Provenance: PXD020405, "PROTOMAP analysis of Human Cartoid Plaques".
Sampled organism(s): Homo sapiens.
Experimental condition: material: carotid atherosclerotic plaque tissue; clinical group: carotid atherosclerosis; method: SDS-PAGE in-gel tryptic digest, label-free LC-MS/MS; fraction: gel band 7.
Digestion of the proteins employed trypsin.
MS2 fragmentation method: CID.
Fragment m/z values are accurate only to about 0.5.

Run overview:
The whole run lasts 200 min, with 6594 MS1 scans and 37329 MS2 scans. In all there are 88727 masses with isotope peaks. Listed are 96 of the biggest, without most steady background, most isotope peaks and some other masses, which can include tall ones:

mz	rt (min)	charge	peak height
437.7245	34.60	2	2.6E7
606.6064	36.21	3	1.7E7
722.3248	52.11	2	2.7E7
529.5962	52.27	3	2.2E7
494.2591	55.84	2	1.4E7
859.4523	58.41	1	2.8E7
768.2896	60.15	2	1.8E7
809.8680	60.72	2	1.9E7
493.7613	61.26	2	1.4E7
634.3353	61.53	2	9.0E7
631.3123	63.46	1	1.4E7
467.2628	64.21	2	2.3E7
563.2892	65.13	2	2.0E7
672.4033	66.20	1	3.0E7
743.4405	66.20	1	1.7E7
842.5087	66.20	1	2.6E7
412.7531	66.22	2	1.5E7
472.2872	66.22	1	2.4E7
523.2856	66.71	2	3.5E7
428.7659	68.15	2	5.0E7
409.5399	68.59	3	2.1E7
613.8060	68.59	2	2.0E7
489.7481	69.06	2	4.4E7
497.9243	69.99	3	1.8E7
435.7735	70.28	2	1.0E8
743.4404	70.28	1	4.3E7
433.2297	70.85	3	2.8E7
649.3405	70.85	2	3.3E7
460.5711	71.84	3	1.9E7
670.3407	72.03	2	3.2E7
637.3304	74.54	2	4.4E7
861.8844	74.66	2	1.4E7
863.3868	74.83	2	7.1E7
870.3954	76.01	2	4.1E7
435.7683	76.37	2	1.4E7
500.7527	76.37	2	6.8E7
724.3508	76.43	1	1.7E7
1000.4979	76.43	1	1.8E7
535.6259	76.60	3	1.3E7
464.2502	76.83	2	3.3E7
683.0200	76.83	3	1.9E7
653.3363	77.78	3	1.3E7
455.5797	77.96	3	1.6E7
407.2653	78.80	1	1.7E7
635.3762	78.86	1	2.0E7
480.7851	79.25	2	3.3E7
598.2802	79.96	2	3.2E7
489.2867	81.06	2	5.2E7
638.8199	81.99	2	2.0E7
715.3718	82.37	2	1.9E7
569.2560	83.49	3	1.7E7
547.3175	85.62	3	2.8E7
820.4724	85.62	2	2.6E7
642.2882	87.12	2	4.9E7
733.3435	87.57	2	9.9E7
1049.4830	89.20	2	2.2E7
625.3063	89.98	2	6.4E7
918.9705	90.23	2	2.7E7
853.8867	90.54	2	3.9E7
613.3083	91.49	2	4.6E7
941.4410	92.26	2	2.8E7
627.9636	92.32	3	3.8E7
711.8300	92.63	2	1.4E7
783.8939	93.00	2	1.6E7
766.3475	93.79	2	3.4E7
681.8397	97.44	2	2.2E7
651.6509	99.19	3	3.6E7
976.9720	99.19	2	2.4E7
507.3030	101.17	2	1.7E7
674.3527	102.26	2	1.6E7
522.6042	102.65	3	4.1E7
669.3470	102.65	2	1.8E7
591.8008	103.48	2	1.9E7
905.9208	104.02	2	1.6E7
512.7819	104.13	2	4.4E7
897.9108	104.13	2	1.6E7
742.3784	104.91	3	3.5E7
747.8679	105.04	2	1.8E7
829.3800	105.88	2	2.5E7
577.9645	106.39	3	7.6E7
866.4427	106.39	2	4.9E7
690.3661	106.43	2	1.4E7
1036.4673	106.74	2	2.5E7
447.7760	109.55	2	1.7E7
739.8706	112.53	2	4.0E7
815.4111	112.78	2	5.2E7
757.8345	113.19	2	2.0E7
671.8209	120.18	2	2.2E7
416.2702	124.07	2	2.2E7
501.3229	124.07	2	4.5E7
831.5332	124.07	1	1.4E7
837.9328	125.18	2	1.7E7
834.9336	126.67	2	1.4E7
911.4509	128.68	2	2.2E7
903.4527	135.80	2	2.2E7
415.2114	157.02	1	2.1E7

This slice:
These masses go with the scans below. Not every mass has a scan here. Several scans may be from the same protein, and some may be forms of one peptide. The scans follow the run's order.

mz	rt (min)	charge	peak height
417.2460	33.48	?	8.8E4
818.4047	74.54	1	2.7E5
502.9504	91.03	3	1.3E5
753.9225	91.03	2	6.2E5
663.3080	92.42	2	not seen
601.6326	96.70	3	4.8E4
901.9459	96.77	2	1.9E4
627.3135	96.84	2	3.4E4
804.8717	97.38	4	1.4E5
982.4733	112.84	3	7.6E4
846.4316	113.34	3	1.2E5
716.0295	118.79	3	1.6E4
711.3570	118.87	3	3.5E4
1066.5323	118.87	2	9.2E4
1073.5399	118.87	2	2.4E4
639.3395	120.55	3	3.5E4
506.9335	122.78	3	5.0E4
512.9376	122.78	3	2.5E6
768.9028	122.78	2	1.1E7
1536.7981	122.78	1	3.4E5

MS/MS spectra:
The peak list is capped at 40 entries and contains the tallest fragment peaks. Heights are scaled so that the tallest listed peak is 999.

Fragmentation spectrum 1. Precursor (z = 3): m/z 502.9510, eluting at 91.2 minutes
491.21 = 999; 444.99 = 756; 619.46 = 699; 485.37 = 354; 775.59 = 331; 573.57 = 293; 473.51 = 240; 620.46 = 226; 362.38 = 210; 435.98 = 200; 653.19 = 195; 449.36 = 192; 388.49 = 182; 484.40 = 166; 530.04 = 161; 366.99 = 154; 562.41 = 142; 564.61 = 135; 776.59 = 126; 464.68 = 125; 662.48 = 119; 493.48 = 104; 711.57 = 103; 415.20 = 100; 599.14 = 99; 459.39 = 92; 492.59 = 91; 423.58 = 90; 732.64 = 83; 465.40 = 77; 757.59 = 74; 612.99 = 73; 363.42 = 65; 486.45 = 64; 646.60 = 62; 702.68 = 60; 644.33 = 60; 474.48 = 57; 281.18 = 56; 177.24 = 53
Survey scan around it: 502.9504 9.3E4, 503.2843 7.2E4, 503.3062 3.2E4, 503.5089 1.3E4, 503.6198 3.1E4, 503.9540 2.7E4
Call: TTTTTGVLLGISSQK - 99%
Labelled peaks: {"444.99": "b9++", "619.46": "y6", "775.59": "b8", "573.57": "b12++", "620.46": "y6 isotope", "362.38": "y3", "435.98": "b9-H2O++", "653.19": "y13++", "449.36": "y4", "388.49": "b8++", "530.04": "b11++", "366.99": "y7++", "562.41": "y5", "564.61": "b12-H2O++", "776.59": "b8 isotope", "662.48": "b7", "492.59": "y10-H2O++", "423.58": "y8++", "732.64": "y7", "757.59": "b8-H2O", "363.42": "y3 isotope"}

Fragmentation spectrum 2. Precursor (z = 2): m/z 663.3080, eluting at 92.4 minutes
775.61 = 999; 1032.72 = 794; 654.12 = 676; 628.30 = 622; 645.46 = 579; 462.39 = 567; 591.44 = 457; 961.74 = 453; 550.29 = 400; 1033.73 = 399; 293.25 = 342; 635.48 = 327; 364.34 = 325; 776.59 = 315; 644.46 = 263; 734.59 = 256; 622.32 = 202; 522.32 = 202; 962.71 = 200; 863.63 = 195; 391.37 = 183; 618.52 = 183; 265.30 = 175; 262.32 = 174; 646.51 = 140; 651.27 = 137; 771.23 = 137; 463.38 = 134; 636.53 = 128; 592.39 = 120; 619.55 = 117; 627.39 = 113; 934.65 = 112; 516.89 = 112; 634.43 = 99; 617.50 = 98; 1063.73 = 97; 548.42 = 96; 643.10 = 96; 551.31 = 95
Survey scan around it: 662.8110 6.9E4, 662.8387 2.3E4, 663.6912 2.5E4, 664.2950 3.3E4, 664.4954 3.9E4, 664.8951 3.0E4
Call: YEAWLAEAESR at M+1 - 90%
Labelled peaks: {"775.61": "y7", "1032.72": "y9", "654.12": "precursor-H2O++", "645.46": "b5-H2O or y6-NH3", "462.39": "y4", "591.44": "y5", "961.74": "y8", "550.29": "b4", "1033.73": "y9 isotope", "293.25": "b2", "364.34": "b3", "776.59": "y7 isotope", "644.46": "y6-H2O", "734.59": "b6", "522.32": "a4", "962.71": "y8 isotope", "863.63": "b7", "391.37": "y3", "265.30": "a2", "262.32": "y2", "463.38": "y4 isotope", "592.39": "y5 isotope", "934.65": "b8", "516.89": "y9++", "1063.73": "b9", "551.31": "b4 isotope"}

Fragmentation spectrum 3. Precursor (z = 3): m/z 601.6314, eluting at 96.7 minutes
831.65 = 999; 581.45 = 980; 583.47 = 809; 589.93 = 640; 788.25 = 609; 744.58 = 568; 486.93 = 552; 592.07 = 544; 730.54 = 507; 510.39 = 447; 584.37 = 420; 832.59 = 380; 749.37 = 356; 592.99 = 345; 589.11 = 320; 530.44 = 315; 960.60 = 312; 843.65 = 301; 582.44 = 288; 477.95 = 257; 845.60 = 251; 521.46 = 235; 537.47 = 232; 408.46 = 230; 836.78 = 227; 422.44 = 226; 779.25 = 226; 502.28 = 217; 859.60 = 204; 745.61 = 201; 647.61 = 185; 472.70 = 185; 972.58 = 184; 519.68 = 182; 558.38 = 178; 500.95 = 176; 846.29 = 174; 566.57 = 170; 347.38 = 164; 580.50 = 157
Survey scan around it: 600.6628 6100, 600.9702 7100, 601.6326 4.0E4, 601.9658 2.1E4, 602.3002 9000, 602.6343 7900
Call: IDTRN[Deamidated]ELESYAYSLK - 85%; alternatively something unlisted - 15%
Labelled peaks: {"831.65": "y7", "581.45": "y5", "583.47": "b5-H2O", "788.25": "y13++", "744.58": "y6", "486.93": "b8++", "730.54": "b6", "510.39": "y4", "832.59": "y7 isotope", "530.44": "b9++", "960.60": "y8", "843.65": "b7", "582.44": "y5 isotope", "477.95": "b8-H2O++", "845.60": "y14++", "521.46": "b9-H2O++", "537.47": "y9++", "836.78": "y14-H2O++", "422.44": "b7++", "779.25": "y13-H2O++", "745.61": "y6 isotope", "647.61": "b11++", "972.58": "b8", "347.38": "y3"}

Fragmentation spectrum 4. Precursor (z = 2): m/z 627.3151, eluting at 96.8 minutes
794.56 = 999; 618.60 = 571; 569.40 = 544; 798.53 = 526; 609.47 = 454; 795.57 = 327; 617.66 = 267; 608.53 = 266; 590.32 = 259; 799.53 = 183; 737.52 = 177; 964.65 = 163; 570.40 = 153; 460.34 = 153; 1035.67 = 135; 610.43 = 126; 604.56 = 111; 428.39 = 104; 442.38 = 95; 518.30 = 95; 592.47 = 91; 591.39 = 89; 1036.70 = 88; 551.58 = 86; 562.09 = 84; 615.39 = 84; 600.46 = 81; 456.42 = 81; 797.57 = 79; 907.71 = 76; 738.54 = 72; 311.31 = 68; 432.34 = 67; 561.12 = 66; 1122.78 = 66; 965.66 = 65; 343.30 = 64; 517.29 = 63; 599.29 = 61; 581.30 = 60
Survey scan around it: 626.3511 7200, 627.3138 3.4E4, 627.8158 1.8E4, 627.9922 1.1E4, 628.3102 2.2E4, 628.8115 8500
Call: MSAGLGFSLEGGK - 99%
Labelled peaks: {"794.56": "y8", "618.60": "precursor-H2O++", "795.57": "y8 isotope", "590.32": "y6", "737.52": "y7", "964.65": "y10", "460.34": "b5", "1035.67": "y11", "442.38": "b5-H2O", "518.30": "y11++", "591.39": "y6 isotope", "1036.70": "y11 isotope", "562.09": "y12++", "907.71": "y9", "738.54": "y7 isotope", "432.34": "a5", "1122.78": "y12", "517.29": "b6"}

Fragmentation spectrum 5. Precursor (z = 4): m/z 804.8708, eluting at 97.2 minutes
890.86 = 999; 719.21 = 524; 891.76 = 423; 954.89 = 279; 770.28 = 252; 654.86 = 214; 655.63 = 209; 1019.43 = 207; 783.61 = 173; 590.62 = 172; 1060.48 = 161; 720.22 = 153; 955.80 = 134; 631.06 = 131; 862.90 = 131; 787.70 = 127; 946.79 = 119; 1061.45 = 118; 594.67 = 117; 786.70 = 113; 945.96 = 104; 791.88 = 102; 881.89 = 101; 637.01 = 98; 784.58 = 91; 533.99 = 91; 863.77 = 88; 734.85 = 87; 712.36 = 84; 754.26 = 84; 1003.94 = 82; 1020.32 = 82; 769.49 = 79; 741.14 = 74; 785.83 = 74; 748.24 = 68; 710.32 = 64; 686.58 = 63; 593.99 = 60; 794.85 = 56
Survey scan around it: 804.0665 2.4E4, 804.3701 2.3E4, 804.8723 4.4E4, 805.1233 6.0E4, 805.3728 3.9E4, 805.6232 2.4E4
Call: NLHM[Oxidation]AEAPADLEQPTSSFHVGTC[Carbamidomethyl]FAN[Deamidated]AQR - 55%; alternatively NLHM[Oxidation]AEAPADLEQPTSSFHVGTC[Carbamidomethyl]FANAQ[Deamidated]R - 25%; alternatively something unlisted - 20%
The doubt is over which residue is modified.
Labelled peaks for the first candidate: {"890.86": "y16++", "719.21": "b13++", "954.89": "y17++", "654.86": "b12++", "1019.43": "y18++", "590.62": "b11++", "791.88": "y14++", "533.99": "b10++", "712.36": "b6", "748.24": "y13++"}

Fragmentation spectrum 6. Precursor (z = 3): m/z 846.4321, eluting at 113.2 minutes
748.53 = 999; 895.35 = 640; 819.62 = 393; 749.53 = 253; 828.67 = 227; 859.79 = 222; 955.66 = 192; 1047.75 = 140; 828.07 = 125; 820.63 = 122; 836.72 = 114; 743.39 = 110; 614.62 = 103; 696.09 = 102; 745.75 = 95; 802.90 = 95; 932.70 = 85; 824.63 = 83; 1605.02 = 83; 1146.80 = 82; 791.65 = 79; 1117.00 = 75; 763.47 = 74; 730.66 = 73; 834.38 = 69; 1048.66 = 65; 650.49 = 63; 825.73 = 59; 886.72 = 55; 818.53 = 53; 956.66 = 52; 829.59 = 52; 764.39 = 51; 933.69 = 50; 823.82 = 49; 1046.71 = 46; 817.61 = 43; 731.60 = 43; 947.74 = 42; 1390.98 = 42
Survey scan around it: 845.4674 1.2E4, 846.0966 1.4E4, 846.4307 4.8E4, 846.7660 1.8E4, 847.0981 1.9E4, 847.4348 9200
Call: VQETGDIVISNAYVDLAPTSGTSAK at M+1 - 75%; alternatively VQETGDIVISN[Deamidated]AYVDLAPTSGTSAK - 10%
The 1 Da shift has two readings: isotope or deamidation.
Labelled peaks for the first candidate: {"748.53": "y8", "895.35": "b17++", "819.62": "y9", "749.53": "y8 isotope", "859.79": "b16++", "955.66": "b9", "1047.75": "y11", "820.63": "y9 isotope", "743.39": "b7", "614.62": "b12++", "696.09": "b13++", "745.75": "b14++", "802.90": "b15++", "932.70": "y10", "824.63": "b8-H2O", "1605.02": "b15", "1146.80": "y12", "791.65": "y16++", "1117.00": "b22++", "730.66": "y8-H2O", "1048.66": "y11 isotope", "956.66": "b9 isotope", "933.69": "y10 isotope", "1390.98": "b13"}

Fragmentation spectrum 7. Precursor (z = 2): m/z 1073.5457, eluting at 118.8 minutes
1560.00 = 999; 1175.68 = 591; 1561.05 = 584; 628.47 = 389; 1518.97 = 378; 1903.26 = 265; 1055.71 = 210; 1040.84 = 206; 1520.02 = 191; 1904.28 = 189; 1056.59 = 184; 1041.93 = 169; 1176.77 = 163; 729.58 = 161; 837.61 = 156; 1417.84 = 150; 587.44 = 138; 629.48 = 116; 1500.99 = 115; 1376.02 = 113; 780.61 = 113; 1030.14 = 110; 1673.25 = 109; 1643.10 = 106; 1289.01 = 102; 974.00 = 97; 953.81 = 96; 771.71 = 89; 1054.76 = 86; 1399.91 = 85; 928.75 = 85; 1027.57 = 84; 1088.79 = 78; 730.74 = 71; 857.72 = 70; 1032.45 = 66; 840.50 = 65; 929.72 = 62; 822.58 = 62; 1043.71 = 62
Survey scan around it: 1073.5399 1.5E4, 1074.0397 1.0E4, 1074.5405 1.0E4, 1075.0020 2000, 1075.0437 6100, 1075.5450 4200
Call: SLLC[Carbamidomethyl]LPSSISC[Carbamidomethyl]AQTPC[Propionamide]IPK - 70%; alternatively something unlisted - 30%
Labelled peaks: {"1560.00": "y14", "1175.68": "y10", "1561.05": "y14 isotope", "628.47": "y5", "1518.97": "b14", "1903.26": "b17", "1040.84": "b10-H2O", "1520.02": "b14 isotope", "1904.28": "b17 isotope", "1041.93": "b10-H2O isotope", "1176.77": "y10 isotope", "729.58": "y6", "1417.84": "b13", "587.44": "b5", "629.48": "y5 isotope", "1500.99": "b14-H2O", "1376.02": "y12", "780.61": "y14++", "1030.14": "y18++", "1673.25": "y15", "1289.01": "y11", "953.81": "b9-H2O", "771.71": "b7", "1399.91": "b13-H2O", "928.75": "y8", "1088.79": "y9", "730.74": "y6 isotope", "857.72": "y7", "929.72": "y8 isotope"}

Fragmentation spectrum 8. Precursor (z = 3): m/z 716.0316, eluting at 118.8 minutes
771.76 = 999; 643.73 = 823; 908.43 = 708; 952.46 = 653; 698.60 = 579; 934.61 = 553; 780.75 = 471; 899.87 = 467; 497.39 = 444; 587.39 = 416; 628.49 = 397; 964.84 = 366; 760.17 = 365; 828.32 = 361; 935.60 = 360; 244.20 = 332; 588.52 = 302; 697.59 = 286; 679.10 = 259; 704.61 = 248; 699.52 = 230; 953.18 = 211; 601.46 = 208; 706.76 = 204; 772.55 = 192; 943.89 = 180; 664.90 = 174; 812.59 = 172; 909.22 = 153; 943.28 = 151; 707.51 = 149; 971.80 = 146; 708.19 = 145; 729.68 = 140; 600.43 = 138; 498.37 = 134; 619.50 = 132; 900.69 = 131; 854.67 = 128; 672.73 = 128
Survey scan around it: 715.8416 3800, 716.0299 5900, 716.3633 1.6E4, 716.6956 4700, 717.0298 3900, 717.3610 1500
Call: SLLC[Carbamidomethyl]LPSSISC[Carbamidomethyl]AQTPC[Propionamide]IPK - 40%; alternatively something unlisted - 60%
Labelled peaks: {"952.46": "b17++", "780.75": "y14++", "587.39": "b5", "628.49": "y5", "760.17": "b14++", "244.20": "y2", "943.28": "b17-H2O++", "971.80": "b9", "729.68": "y6"}

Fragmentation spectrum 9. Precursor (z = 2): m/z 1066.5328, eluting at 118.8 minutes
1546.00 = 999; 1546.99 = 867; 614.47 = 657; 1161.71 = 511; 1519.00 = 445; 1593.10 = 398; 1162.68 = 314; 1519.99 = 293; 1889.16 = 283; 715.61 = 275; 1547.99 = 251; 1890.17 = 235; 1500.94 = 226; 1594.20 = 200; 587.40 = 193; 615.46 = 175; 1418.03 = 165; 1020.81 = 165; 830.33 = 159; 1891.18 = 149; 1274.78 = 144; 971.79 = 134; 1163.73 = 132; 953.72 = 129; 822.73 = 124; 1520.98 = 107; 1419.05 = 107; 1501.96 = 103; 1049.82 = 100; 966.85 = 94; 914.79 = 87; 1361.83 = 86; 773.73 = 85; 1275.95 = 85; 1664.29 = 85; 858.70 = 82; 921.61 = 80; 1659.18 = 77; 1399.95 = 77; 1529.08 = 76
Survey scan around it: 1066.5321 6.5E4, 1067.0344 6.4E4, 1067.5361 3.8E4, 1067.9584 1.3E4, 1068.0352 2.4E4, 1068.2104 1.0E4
Call: SLLC[Carbamidomethyl]LPSSISC[Carbamidomethyl]AQTPC[Carbamidomethyl]IPK - 99%
Labelled peaks: {"1546.00": "y14", "1546.99": "y14 isotope", "614.47": "y5", "1161.71": "y10", "1519.00": "b14", "1162.68": "y10 isotope", "1519.99": "b14 isotope", "1889.16": "b17", "715.61": "y6", "1890.17": "b17 isotope", "1500.94": "b14-H2O", "587.40": "b5", "615.46": "y5 isotope", "1418.03": "b13", "830.33": "y15++", "1274.78": "y11", "971.79": "b9", "953.72": "b9-H2O", "1419.05": "b13 isotope", "966.85": "y17++", "914.79": "y8", "1361.83": "y12", "773.73": "y14++", "1275.95": "y11 isotope", "858.70": "b8", "1659.18": "y15", "1399.95": "b13-H2O", "1529.08": "y14-NH3"}

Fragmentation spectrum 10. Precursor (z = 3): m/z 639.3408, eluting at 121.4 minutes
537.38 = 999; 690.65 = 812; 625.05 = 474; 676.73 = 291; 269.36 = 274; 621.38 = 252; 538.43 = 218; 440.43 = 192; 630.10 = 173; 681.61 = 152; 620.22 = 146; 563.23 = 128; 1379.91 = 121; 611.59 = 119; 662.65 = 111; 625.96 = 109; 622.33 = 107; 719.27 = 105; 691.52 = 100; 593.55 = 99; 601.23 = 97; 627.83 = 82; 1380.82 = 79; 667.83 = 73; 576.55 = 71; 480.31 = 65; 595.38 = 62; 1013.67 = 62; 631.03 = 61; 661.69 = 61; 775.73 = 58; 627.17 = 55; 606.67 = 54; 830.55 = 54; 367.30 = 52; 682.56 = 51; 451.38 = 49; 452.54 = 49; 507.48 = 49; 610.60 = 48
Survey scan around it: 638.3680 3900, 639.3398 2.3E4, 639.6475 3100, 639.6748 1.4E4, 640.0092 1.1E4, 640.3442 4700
Call: DNHLLGTFDLT[Dehydrated]GIPPAPR - 30%; alternatively something unlisted - 70%
Labelled peaks: {"537.38": "y5", "690.65": "b13++", "625.05": "b12-H2O++ or y12-H2O++", "269.36": "y5++", "538.43": "y5 isotope", "440.43": "y4", "681.61": "b13-H2O++", "563.23": "y16+++", "1379.91": "b13", "662.65": "y13++", "719.27": "y14++", "593.55": "b5", "601.23": "y17+++", "1380.82": "b13 isotope", "576.55": "b5-NH3", "480.31": "b4", "1013.67": "b9", "775.73": "y15++", "367.30": "b3", "507.48": "b9++"}

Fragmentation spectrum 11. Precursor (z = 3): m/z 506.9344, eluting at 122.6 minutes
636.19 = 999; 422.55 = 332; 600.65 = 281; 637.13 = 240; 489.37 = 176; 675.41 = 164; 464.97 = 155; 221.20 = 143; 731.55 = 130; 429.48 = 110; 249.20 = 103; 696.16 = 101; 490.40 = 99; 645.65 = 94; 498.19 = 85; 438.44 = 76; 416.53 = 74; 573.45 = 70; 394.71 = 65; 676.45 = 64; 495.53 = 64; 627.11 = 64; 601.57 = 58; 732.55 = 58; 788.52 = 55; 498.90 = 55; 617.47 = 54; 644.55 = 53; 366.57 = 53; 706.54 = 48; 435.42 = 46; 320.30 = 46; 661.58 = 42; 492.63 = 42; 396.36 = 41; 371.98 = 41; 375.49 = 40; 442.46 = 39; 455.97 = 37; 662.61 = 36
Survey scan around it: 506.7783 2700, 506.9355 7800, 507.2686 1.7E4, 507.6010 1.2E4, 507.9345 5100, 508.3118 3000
Call: TFAPEEISAMVLT[Dehydrated]K - 80%; alternatively TFAPEEIS[Dehydrated]AMVLTK - 5%; alternatively something unlisted - 15%
The doubt is over which residue is modified.
Labelled peaks for the first candidate: {"636.19": "y12++", "422.55": "y8++", "600.65": "y11++", "675.41": "b6", "464.97": "b9-H2O++", "221.20": "a2", "731.55": "y7", "429.48": "b8-H2O++", "249.20": "b2", "645.65": "b12++", "438.44": "b8++", "573.45": "y5", "676.45": "b6 isotope", "732.55": "y7 isotope", "788.52": "b7", "644.55": "y6", "320.30": "b3", "442.46": "y4"}

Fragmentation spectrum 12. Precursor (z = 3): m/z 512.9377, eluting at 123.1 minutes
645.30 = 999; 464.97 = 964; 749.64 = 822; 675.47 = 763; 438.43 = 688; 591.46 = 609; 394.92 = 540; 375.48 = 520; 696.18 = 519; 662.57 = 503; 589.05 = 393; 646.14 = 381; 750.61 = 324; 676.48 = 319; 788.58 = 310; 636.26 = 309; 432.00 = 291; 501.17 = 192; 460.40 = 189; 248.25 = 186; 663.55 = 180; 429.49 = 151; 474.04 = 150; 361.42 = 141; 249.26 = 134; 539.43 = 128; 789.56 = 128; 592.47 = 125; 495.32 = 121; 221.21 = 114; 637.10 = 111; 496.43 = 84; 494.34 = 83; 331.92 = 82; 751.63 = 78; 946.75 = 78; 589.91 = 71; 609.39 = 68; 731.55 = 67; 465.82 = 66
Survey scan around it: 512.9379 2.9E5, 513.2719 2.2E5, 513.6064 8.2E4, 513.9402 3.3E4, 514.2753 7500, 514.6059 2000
Call: TFAPEEISAMVLTK - 99%
Labelled peaks: {"645.30": "y12++ or b12++", "464.97": "b9-H2O++", "749.64": "y7", "675.47": "b6", "438.43": "b8++", "591.46": "y5", "394.92": "b7++", "375.48": "y7++", "696.18": "b13++", "662.57": "y6", "589.05": "b11++", "750.61": "y7 isotope", "676.48": "b6 isotope", "788.58": "b7", "432.00": "y8++", "460.40": "y4", "248.25": "y2", "663.55": "y6 isotope", "429.49": "b8-H2O++", "474.04": "b9++", "361.42": "y3", "539.43": "b10++", "789.56": "b7 isotope", "592.47": "y5 isotope", "221.21": "a2", "331.92": "y6++", "946.75": "b9", "609.39": "y11++", "731.55": "y7-H2O"}

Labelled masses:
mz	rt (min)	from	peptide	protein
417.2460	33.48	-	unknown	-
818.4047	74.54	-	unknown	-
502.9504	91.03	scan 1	TTTTTGVLLGISSQK	LAMA2
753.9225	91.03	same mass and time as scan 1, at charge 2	TTTTTGVLLGISSQK	LAMA2
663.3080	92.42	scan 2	YEAWLAEAESR at M+1	TRIP10
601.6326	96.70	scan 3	IDTRN[Deamidated]ELESYAYSLK	HSPA5
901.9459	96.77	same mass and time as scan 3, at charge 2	IDTRN[Deamidated]ELESYAYSLK	HSPA5
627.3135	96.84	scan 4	MSAGLGFSLEGGK	IL16
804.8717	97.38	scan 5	NLHM[Oxidation]AEAPADLEQPTSSFHVGTC[Carbamidomethyl]FAN[Deamidated]AQR (uncertain)	LAMA2, if the peptide is right
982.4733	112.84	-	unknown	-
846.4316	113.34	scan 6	VQETGDIVISNAYVDLAPTSGTSAK at M+1 (uncertain)	HSD17B4
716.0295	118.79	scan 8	SLLC[Carbamidomethyl]LPSSISC[Carbamidomethyl]AQTPC[Propionamide]IPK (only a guess)	IL16, if the peptide is right
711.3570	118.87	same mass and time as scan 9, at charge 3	SLLC[Carbamidomethyl]LPSSISC[Carbamidomethyl]AQTPC[Carbamidomethyl]IPK	IL16
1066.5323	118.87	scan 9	SLLC[Carbamidomethyl]LPSSISC[Carbamidomethyl]AQTPC[Carbamidomethyl]IPK	IL16
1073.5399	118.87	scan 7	SLLC[Carbamidomethyl]LPSSISC[Carbamidomethyl]AQTPC[Propionamide]IPK (uncertain)	IL16, if the peptide is right
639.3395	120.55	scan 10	DNHLLGTFDLT[Dehydrated]GIPPAPR (only a guess)	HSPA5, if the peptide is right
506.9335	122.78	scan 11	TFAPEEISAMVLT[Dehydrated]K (site uncertain)	HSPA5
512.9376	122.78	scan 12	TFAPEEISAMVLTK	HSPA5
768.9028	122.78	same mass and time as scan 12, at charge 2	TFAPEEISAMVLTK	HSPA5
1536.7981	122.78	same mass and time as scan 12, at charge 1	TFAPEEISAMVLTK	HSPA5

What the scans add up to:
- Scans 3, 11 and 12: 2 peptides of Endoplasmic reticulum chaperone BiP (HSPA5, P11021). These scans cover residues 139-152 and 559-573 of its 654 residues. Scan 10 may belong here too.
- Scans 4 and 9: 2 peptides of Pro-interleukin-16 (IL16, Q14005). These scans cover residues 1001-1019 and 1240-1252 of its 1332 residues. Scans 7 and 8 may belong here too.